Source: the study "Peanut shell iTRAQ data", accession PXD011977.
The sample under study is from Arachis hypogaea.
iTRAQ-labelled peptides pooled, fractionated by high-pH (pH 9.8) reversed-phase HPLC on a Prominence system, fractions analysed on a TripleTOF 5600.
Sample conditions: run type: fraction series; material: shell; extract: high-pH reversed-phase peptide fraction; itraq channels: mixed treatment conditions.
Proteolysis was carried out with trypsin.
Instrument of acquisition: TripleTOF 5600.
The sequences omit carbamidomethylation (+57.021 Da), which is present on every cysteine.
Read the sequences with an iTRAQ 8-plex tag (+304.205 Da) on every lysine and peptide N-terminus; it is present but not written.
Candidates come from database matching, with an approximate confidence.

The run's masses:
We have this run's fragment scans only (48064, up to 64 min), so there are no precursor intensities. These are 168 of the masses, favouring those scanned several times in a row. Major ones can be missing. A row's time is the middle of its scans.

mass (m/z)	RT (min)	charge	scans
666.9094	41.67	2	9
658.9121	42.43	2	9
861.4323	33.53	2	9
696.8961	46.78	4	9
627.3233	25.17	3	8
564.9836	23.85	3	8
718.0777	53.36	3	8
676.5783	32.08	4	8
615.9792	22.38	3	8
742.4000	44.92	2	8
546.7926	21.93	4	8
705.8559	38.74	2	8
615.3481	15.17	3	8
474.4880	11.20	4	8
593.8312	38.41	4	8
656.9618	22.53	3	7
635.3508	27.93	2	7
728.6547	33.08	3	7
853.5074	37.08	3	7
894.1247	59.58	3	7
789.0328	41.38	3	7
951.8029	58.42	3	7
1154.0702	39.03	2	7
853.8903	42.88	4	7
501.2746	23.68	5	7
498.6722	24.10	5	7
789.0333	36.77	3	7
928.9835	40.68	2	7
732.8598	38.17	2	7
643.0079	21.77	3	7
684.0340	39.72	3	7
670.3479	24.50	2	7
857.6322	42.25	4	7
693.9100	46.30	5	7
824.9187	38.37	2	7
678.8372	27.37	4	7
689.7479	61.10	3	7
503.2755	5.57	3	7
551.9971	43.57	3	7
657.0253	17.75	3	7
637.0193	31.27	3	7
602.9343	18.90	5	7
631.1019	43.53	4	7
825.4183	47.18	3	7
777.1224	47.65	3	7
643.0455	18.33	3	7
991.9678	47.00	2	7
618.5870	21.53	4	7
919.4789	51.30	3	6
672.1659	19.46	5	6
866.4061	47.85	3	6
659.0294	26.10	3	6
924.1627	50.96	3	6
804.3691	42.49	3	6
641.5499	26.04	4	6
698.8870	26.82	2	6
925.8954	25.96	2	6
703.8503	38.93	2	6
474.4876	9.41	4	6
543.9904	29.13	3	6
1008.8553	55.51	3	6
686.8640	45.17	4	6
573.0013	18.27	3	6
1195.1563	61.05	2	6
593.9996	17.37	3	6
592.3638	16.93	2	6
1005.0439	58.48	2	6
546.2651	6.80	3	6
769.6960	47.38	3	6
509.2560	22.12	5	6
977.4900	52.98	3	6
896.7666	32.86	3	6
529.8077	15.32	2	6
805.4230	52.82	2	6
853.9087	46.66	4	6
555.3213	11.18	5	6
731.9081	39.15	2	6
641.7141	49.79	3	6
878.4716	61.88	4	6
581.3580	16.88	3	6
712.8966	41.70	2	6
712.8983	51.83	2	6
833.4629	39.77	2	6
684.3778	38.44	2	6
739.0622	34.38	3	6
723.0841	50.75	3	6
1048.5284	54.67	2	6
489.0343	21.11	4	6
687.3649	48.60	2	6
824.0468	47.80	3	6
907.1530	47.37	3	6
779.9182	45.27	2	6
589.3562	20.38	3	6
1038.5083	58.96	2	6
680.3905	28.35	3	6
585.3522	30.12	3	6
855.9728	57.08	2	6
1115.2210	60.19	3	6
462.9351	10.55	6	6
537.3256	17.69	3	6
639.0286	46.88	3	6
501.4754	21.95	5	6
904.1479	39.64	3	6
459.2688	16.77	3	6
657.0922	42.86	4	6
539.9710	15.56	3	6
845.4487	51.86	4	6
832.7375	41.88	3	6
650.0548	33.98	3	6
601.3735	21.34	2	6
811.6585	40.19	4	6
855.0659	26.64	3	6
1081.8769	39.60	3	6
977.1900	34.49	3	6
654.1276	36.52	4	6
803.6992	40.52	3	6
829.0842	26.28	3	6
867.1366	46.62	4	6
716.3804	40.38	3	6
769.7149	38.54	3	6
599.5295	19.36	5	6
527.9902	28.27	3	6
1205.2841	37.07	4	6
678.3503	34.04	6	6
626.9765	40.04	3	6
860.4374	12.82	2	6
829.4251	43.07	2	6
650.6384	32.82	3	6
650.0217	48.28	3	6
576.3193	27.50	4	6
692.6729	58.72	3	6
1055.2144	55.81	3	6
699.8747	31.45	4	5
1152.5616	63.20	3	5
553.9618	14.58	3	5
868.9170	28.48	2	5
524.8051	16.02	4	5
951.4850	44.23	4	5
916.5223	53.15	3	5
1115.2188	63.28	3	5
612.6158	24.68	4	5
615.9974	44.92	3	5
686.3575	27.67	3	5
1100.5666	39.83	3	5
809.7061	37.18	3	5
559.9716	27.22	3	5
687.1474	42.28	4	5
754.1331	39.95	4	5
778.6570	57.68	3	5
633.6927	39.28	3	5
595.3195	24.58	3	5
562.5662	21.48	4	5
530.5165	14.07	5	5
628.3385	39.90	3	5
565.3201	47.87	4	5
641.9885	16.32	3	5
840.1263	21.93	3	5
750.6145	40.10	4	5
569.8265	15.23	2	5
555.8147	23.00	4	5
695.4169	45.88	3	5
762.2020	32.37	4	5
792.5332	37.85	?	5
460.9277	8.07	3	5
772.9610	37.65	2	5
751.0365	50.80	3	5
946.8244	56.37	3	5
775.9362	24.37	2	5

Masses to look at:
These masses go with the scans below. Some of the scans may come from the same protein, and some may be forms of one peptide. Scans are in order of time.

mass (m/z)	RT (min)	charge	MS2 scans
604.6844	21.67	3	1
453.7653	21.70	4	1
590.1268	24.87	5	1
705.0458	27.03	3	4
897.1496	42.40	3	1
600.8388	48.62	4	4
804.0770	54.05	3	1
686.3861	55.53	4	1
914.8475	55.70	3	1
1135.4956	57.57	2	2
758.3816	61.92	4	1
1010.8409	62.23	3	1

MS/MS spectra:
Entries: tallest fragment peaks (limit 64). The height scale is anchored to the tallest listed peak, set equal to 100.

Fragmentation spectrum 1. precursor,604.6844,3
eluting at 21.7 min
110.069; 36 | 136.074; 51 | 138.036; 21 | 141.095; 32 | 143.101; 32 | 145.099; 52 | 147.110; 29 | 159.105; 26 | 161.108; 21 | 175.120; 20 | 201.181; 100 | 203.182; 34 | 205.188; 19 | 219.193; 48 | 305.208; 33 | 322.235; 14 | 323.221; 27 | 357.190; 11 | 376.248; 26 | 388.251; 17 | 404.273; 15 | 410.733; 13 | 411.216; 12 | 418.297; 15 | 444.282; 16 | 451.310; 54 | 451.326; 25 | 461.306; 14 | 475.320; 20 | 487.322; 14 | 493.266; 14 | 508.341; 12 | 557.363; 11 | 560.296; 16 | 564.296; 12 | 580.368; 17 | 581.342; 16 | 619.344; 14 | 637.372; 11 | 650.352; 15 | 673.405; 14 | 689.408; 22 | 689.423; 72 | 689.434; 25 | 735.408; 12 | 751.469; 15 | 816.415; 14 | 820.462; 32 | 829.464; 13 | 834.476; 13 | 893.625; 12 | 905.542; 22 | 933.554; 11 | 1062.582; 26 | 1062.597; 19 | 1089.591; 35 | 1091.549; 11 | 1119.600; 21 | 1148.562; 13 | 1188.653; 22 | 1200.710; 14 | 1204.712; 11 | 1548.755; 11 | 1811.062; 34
Peaks accounted for:
m/z 689.423: b3+
m/z 820.462: b4+
m/z 451.326: y1+
m/z 1119.600: b7+
m/z 1062.597: b6+
m/z 580.368: y2+
m/z 461.306: b1+
m/z 410.733: b4++
m/z 933.554: b5+
m/z 557.363: b2-NH3+
Best hit: RIDMIEGLEK
Probability: 99%
Protein: Lysine--tRNA ligase (Ahy_A01g001534, A0A445ENV4)

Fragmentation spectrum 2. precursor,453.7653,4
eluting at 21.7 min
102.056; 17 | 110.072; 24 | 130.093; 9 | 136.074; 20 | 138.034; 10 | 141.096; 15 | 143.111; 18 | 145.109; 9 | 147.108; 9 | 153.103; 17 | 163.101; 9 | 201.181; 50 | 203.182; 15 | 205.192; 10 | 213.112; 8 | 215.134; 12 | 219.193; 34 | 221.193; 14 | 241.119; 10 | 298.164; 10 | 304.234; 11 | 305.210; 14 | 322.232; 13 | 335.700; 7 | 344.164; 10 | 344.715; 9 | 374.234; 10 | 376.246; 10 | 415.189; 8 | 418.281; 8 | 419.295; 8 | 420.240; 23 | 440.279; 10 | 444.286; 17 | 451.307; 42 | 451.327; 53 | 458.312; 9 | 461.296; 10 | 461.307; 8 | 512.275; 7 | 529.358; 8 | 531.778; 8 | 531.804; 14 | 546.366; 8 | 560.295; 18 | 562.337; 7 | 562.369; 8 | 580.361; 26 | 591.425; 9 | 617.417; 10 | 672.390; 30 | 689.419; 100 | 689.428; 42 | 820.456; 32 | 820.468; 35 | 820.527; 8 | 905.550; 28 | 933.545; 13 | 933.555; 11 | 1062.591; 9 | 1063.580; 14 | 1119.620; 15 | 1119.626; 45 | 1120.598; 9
The same neutral mass as scan 1, in a different charge state and at about the same time. The peaks in common include scan 1's b1+, b3+, b4+, b5+, b6+, b7+ and y2+.
Peaks accounted for:
m/z 689.428: b3+
m/z 820.468: b4+
m/z 672.390: b3-NH3+
m/z 905.550: a5+
m/z 580.361: y2+
m/z 102.056: immonium E
m/z 1119.620: b7+
m/z 531.804: b6++
m/z 933.545: b5+
m/z 1062.591: b6+
m/z 461.307: b1+
Best hit: RIDMIEGLEK
Probability: 99%
Protein: Lysine--tRNA ligase (Ahy_A01g001534, A0A445ENV4)

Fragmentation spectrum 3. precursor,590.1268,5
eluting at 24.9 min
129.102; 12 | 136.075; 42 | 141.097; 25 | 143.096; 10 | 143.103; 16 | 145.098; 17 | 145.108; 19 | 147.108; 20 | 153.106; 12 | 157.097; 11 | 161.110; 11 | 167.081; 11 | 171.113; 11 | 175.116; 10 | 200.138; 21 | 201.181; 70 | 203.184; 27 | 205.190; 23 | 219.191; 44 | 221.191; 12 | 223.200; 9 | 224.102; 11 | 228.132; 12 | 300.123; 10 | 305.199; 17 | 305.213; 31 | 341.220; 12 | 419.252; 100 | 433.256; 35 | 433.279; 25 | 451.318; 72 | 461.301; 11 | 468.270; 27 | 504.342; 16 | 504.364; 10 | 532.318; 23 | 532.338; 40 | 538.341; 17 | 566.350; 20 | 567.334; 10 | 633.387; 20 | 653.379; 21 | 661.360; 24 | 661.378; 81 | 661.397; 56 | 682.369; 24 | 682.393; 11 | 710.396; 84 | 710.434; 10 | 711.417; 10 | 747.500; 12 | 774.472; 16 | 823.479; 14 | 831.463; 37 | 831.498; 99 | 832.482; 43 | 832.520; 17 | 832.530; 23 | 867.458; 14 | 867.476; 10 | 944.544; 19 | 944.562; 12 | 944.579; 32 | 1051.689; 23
Peaks accounted for:
m/z 451.318: y1+
m/z 136.075: immonium Y
m/z 305.213: tag ion
m/z 468.270: b1+
m/z 682.369: b3+
m/z 1051.689: y4+
m/z 867.458: b5+
m/z 567.334: b2+
Best hit: YVDANFEGPSLVPSDPAKK
Probability: 90%
Protein: glutathione transferase (Ahy_A02g008025, A0A445EE69)
Probable second peptide in the scan: NIEIGIIGSDK, 3+, precursor 589.68. Ions: b2+ 532.338, b3+ 661.378, y4+ 710.396, y5+ 823.479, b6+ 944.562

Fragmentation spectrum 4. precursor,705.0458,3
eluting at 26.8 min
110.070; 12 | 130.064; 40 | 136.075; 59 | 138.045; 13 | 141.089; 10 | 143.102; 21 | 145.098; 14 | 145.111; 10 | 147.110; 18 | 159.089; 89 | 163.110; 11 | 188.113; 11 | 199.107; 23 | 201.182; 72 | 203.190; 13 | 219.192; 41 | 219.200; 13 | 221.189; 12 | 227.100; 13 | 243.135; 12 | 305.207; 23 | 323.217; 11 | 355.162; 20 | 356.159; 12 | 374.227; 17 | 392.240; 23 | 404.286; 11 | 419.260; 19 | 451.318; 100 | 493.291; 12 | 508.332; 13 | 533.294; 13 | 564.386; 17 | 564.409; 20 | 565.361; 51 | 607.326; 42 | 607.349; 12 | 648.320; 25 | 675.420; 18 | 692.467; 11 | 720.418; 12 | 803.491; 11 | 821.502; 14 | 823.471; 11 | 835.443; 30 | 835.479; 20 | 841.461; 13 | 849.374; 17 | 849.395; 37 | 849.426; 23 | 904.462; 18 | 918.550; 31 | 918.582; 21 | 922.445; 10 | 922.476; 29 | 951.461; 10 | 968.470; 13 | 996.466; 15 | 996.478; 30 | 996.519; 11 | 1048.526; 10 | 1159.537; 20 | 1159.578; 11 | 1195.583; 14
Peaks accounted for:
m/z 451.318: y1+
m/z 607.326: b3+
m/z 918.550: y5+
m/z 835.443: b5+
m/z 922.476: b6+
m/z 392.240: b1+
m/z 564.409: y2+
m/z 355.162: int. PEQ
m/z 904.462: b6-H2O+
m/z 821.502: y4+
m/z 1195.583: b8+
m/z 720.418: b4+
m/z 493.291: b2+
m/z 692.467: y3+
m/z 803.491: y4-H2O+
Best hit: STNLDSWSPEQLK
Probability: 99%
Protein: Arf-GAP domain-containing protein (Ahy_A01g004093, A0A445EVC7)

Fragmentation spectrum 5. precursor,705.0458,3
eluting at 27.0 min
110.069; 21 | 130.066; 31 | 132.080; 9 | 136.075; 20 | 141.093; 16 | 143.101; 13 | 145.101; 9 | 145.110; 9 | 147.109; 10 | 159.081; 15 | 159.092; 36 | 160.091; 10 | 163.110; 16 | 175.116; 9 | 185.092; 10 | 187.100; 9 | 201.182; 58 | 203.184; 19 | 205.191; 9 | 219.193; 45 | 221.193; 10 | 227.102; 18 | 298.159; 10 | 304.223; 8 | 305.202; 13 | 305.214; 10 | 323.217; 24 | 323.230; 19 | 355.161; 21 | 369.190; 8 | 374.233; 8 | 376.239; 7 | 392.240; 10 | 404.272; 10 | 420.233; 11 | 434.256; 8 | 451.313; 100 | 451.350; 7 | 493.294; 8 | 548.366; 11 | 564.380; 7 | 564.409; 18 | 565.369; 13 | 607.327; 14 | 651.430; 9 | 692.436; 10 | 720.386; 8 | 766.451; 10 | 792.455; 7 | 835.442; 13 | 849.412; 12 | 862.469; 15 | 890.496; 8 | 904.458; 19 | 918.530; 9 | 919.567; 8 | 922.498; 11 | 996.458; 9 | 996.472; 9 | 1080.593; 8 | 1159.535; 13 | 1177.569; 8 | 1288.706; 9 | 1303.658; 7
The same precursor as scan 4 and at about the same time. Shared peaks include scan 4's b1+, b2+, b3+, b5+, y1+ and y2+.
Peaks accounted for:
m/z 451.313: y1+
m/z 159.092: immonium W
m/z 904.458: b6-H2O+
m/z 564.409: y2+
m/z 607.327: b3+
m/z 835.442: b5+
m/z 392.240: b1+
m/z 1177.569: b8-H2O+
m/z 493.294: b2+
Best hit: STNLDSWSPEQLK
Probability: 99%
Protein: Arf-GAP domain-containing protein (Ahy_A01g004093, A0A445EVC7)

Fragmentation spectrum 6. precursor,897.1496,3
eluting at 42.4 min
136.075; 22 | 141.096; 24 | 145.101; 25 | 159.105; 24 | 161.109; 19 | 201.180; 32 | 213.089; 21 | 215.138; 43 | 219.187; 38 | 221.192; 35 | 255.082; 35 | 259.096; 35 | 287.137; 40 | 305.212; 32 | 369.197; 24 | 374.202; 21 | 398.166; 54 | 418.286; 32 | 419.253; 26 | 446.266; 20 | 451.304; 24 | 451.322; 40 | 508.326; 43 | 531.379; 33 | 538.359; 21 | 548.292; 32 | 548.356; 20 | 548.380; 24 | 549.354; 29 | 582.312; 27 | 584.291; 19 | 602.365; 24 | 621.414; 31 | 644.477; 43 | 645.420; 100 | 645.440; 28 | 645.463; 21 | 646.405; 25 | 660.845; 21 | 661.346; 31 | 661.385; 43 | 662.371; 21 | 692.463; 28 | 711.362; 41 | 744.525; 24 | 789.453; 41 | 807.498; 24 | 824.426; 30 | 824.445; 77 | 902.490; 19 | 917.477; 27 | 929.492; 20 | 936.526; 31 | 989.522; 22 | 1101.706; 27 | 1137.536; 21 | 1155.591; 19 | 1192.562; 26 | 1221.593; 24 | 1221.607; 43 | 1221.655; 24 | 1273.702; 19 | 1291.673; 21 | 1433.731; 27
Peaks accounted for:
m/z 661.385: b4+
m/z 789.453: b5+
m/z 451.322: y1+
m/z 305.212: tag ion
m/z 548.292: b3+
m/z 936.526: y6+
m/z 621.414: y3+
m/z 692.463: y4+
m/z 807.498: y5+
m/z 1291.673: b10+
m/z 1155.591: y19-H2O++
Best hit: GDAIQQTSSVFDSLEN(+0.98)ALGK
Probability: 65%
Also possible: GDAIQQTSSVFDSLENALGK as its M+1 isotope (5%)
Protein: glutathione transferase (Ahy_A02g008025, A0A445EE69), if the peptide is right

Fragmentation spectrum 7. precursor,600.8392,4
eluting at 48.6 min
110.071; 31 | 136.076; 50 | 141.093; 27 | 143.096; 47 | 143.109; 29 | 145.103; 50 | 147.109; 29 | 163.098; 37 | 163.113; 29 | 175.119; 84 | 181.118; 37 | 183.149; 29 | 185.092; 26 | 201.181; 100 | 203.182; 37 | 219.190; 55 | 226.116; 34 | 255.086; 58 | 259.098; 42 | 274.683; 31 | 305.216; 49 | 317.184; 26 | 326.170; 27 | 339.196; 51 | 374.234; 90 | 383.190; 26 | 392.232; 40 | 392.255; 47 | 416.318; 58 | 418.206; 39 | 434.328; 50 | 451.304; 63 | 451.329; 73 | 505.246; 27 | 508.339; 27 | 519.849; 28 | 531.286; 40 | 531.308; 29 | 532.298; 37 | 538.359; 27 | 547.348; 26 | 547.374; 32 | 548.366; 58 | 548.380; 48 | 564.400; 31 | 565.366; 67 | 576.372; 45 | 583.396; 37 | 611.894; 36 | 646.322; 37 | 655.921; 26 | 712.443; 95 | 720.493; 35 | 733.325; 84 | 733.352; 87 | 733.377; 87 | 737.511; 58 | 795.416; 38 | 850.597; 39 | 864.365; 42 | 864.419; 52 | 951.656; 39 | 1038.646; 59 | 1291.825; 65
Peaks accounted for:
m/z 712.443: b8++
m/z 733.352: y6+
m/z 175.119: y1+
m/z 1291.825: b7-H2O+
m/z 737.511: b1+
m/z 305.216: tag ion
m/z 531.286: y4+
m/z 850.597: b2+
m/z 418.206: y3+
m/z 951.656: b3+
m/z 646.322: y5+
m/z 611.894: b6++
m/z 519.849: b4++
Best hit: KLTSLASNLMSDLQDR
Probability: 99%
Protein: Arf-GAP domain-containing protein (Ahy_A01g004093, A0A445EVC7)

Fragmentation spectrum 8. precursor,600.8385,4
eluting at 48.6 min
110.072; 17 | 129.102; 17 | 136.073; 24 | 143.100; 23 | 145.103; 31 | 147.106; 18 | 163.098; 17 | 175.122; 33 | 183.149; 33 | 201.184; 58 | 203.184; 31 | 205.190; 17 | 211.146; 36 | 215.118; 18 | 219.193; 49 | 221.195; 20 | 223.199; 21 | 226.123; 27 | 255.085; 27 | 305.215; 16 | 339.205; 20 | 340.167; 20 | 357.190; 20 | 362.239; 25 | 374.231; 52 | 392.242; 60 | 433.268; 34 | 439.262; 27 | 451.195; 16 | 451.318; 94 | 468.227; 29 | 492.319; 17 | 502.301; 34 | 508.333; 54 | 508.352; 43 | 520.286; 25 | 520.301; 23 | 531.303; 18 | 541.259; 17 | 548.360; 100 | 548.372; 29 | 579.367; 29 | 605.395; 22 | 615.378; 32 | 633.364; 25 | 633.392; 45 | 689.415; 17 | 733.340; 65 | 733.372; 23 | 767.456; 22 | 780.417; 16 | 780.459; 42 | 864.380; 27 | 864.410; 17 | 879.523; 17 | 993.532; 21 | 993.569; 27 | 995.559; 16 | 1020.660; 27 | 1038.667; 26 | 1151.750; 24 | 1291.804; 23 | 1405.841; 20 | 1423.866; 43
Peaks accounted for:
m/z 733.340: y6+
m/z 1423.866: b8+
m/z 864.380: y7+
m/z 1020.660: b4-H2O+
m/z 1038.667: b4+
m/z 1151.750: b5+
m/z 1291.804: b7-H2O+
m/z 1405.841: b8-H2O+
Best hit: KLTSLASNLMSDLQDR
Probability: 90%
Protein: Arf-GAP domain-containing protein (Ahy_A01g004093, A0A445EVC7)

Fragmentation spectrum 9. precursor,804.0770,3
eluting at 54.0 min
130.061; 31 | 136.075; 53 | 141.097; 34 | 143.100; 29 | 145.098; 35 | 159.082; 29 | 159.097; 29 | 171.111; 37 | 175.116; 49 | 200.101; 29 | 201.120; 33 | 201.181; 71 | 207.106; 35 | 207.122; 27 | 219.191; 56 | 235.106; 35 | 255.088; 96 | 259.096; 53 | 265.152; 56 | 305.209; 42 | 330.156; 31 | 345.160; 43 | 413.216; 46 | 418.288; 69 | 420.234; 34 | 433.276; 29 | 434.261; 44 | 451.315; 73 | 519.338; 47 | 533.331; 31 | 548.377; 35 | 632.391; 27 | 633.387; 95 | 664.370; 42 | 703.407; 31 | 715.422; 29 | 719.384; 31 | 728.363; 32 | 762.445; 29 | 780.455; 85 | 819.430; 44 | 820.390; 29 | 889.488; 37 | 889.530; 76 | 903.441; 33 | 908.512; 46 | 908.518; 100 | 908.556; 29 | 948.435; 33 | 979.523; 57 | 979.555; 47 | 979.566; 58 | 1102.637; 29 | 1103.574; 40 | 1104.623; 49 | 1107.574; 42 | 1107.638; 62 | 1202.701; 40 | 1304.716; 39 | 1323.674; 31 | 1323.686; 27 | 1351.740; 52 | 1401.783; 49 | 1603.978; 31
Peaks accounted for:
m/z 175.116: y1+
m/z 420.234: b1+
m/z 948.435: y7+
m/z 715.422: b4-H2O+
m/z 632.391: b3+
Best hit: DVLTQGTGLSWEPMVMWR
Probability: 40%
Protein: Lysine-specific demethylase (Ahy_A01g003288, A0A445ET01), if the peptide is right

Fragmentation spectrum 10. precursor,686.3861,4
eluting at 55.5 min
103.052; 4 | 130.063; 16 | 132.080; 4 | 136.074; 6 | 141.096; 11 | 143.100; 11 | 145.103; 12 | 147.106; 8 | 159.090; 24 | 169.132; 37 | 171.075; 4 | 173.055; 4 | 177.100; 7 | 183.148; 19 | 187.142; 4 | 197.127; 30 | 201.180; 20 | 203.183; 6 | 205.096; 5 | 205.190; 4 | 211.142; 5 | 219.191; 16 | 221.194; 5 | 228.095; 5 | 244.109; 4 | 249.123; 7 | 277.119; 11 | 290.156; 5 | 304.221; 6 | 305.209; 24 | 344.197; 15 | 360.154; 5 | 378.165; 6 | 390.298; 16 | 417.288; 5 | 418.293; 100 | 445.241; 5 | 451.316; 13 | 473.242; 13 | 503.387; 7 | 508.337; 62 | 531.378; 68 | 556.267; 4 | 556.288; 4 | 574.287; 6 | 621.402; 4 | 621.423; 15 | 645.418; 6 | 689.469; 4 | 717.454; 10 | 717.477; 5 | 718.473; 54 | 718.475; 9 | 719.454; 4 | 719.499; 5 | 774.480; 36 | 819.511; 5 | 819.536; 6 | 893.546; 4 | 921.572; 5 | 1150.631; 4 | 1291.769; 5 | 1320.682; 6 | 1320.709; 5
Peaks accounted for:
m/z 418.293: b1+
m/z 531.378: b2+
m/z 508.337: y2+
m/z 169.132: int. PV-CO
m/z 774.480: b4+
m/z 197.127: int. PV
m/z 159.090: immonium W
m/z 183.148: int. IP-CO
m/z 390.298: a1+
m/z 621.423: y3+
m/z 344.197: int. PVF
m/z 473.242: int. PVFE
m/z 451.316: y1+
m/z 277.119: int. FE
m/z 717.454: b3+
m/z 718.475: y4+
m/z 249.123: int. FE-CO
m/z 177.100: int. GF-CO
m/z 503.387: a2+
m/z 574.287: int. PVFET
m/z 1320.682: b10-H2O+
m/z 378.165: int. FET
m/z 819.536: y5+
m/z 211.142: int. IP
m/z 1291.769: y9+
m/z 360.154: int. FET-H2O
m/z 205.096: int. GF
m/z 689.469: a3+
m/z 1150.631: b8+
m/z 244.109: int. WG
m/z 173.055: int. GD
Best hit: IIWGFGDGSTIPVFETPIGK
Probability: 99%
Protein: 3-cyanoalanine hydratase (Ahy_B03g066445, A0A445A437)

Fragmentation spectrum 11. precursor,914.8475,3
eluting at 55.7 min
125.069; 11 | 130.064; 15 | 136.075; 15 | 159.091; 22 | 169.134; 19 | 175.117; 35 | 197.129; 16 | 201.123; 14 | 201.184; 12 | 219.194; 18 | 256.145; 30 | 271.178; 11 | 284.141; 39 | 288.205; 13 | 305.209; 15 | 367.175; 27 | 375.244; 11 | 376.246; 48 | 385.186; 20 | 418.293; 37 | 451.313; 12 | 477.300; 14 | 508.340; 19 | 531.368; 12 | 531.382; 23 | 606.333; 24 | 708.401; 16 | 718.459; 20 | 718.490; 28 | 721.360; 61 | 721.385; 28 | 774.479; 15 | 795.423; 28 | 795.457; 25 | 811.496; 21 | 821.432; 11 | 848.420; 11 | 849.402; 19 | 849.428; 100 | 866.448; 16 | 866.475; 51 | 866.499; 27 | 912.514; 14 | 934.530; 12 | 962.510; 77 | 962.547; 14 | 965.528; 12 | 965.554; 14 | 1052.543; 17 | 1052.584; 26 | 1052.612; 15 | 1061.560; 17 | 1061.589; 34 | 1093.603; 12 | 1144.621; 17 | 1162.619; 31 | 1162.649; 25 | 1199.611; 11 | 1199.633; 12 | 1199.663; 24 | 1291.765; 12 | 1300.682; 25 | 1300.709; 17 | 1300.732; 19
The same neutral mass as scan 10, at another charge and at about the same time. The peaks in common include that scan's b1+, b2+, b4+, y1+, y2+, y4+ and y9+.
Peaks accounted for:
m/z 418.293: b1+
m/z 718.490: y4+
m/z 531.382: b2+
m/z 159.091: immonium W
m/z 508.340: y2+
m/z 774.479: b4+
m/z 1093.603: b7+
m/z 1291.765: y9+
m/z 451.313: y1+
Best hit: IIWGFGDGSTIPVFETPIGK
Probability: 90%
Protein: 3-cyanoalanine hydratase (Ahy_B03g066445, A0A445A437)

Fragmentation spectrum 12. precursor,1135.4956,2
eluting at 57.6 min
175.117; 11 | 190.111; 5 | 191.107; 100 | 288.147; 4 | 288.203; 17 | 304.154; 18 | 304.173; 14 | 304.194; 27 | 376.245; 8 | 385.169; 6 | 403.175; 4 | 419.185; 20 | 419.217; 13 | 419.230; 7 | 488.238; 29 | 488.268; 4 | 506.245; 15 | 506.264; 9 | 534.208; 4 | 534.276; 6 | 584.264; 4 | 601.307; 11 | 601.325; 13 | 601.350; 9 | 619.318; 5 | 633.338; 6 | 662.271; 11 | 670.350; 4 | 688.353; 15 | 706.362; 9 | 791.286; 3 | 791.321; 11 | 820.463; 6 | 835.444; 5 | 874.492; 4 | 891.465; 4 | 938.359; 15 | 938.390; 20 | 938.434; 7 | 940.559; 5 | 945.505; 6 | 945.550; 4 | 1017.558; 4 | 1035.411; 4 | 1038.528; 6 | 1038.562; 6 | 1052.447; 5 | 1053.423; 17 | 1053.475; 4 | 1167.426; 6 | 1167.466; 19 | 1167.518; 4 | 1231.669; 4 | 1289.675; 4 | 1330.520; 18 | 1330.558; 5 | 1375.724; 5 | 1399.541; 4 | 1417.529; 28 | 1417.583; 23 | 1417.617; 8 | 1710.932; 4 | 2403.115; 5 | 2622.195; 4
Peaks accounted for: nothing assigned
Best hit: unknown

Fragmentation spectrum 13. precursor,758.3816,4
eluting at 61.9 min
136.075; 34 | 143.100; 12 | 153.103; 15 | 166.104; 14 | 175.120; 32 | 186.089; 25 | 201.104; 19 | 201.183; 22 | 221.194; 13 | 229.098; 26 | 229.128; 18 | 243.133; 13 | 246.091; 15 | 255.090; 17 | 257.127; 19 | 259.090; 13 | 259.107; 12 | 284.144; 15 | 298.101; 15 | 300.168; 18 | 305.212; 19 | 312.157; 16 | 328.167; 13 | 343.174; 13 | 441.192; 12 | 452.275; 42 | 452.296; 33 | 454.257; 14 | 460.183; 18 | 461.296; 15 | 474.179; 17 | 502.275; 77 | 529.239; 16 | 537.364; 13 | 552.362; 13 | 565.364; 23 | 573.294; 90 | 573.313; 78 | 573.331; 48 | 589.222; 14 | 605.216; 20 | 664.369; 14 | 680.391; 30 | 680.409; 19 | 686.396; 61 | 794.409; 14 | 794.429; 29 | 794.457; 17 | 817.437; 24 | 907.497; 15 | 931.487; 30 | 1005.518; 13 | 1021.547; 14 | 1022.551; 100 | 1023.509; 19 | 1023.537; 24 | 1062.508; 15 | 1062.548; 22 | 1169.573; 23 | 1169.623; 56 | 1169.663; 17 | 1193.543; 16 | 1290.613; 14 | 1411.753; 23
Peaks accounted for:
m/z 1022.551: b6+
m/z 573.313: y7+
m/z 502.275: y6+
m/z 686.396: y8+
m/z 1169.623: b7+
m/z 452.275: b1+
m/z 175.120: y1+
m/z 680.391: b3+
m/z 931.487: y10+
m/z 794.429: b4+
m/z 186.089: int. AGG
m/z 817.437: y9+
m/z 565.364: b2+
m/z 1411.753: b9+
m/z 305.212: tag ion
m/z 257.127: int. AGGA
m/z 229.128: y2-NH3+
m/z 300.168: y3-NH3+
m/z 1193.543: y12+
m/z 246.091: int. MN
m/z 1062.508: y11+
m/z 1290.613: y13+
m/z 537.364: a2+
m/z 1005.518: b6-NH3+
m/z 243.133: int. LE
Best hit: FLDNLDFLEVETPMMNMIAGGAAAR
Probability: 99%
Protein: Lysine--tRNA ligase (Ahy_A01g001534, A0A445ENV4)

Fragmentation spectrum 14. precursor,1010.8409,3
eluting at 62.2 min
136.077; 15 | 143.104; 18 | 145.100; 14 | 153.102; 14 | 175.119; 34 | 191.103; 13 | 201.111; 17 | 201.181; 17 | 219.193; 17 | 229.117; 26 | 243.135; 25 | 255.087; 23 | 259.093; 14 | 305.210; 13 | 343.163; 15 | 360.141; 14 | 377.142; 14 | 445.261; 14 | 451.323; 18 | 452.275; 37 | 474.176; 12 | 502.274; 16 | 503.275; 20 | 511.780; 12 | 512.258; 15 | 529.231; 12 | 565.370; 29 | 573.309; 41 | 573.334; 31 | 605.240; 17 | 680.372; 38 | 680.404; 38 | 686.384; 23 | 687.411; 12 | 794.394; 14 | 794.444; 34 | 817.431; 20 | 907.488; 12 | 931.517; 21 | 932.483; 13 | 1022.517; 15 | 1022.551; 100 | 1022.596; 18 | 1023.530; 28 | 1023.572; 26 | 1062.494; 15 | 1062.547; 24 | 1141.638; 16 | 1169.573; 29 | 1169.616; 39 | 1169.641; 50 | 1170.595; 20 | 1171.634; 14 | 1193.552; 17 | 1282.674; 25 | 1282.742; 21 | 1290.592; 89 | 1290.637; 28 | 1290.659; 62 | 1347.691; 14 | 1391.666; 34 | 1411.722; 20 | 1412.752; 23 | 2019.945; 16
Same neutral mass as scan 13, at another charge and at about the same time. The peaks in common include that scan's b7+, y1+, y6+, y7+, y8+, y9+, y12+ and y13+.
Peaks accounted for:
m/z 1022.551: b6+
m/z 1290.592: y13+
m/z 573.309: y7+
m/z 1169.616: b7+
m/z 680.404: b3+
m/z 452.275: b1+
m/z 1391.666: y14+
m/z 794.444: b4+
m/z 175.119: y1+
m/z 565.370: b2+
m/z 1282.674: b8+
m/z 686.384: y8+
m/z 817.431: y9+
m/z 1411.722: b9+
m/z 1193.552: y12+
m/z 502.274: y6+
m/z 1062.494: y20++
m/z 343.163: int. LDN
m/z 360.141: int. PMM
m/z 305.210: tag ion
Best hit: FLDNLDFLEVETPMMNMIAGGAAAR
Probability: 99%
Protein: Lysine--tRNA ligase (Ahy_A01g001534, A0A445ENV4)

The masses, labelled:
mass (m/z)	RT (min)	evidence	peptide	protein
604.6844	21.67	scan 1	RIDMIEGLEK	Lysine--tRNA ligase (A0A445ENV4)
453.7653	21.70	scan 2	RIDMIEGLEK	Lysine--tRNA ligase (A0A445ENV4)
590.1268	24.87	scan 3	YVDANFEGPSLVPSDPAKK	glutathione transferase (A0A445EE69)
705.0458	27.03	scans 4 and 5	STNLDSWSPEQLK	Arf-GAP domain-containing protein (A0A445EVC7)
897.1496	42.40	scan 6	GDAIQQTSSVFDSLEN(+0.98)ALGK (uncertain)	glutathione transferase (A0A445EE69), if the peptide is right
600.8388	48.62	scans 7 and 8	KLTSLASNLMSDLQDR	Arf-GAP domain-containing protein (A0A445EVC7)
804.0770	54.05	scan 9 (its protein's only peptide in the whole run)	DVLTQGTGLSWEPMVMWR (only a guess)	Lysine-specific demethylase (A0A445ET01), if the peptide is right (rests on one peptide)
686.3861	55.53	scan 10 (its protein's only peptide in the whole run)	IIWGFGDGSTIPVFETPIGK	3-cyanoalanine hydratase (A0A445A437) (rests on one peptide)
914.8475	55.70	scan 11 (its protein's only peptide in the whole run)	IIWGFGDGSTIPVFETPIGK	3-cyanoalanine hydratase (A0A445A437) (rests on one peptide)
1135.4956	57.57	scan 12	not assigned	-
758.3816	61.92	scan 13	FLDNLDFLEVETPMMNMIAGGAAAR	Lysine--tRNA ligase (A0A445ENV4)
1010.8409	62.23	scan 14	FLDNLDFLEVETPMMNMIAGGAAAR	Lysine--tRNA ligase (A0A445ENV4)

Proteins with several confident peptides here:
- Scans 1, 2, 13 and 14: 2 peptides of Lysine--tRNA ligase (Ahy_A01g001534, A0A445ENV4). These scans cover residues 313-337 and 450-459 of its 632 residues.
- Scans 4, 5, 7 and 8: 2 peptides of Arf-GAP domain-containing protein (Ahy_A01g004093, A0A445EVC7). These scans cover residues 16-28 and 341-356 of its 358 residues.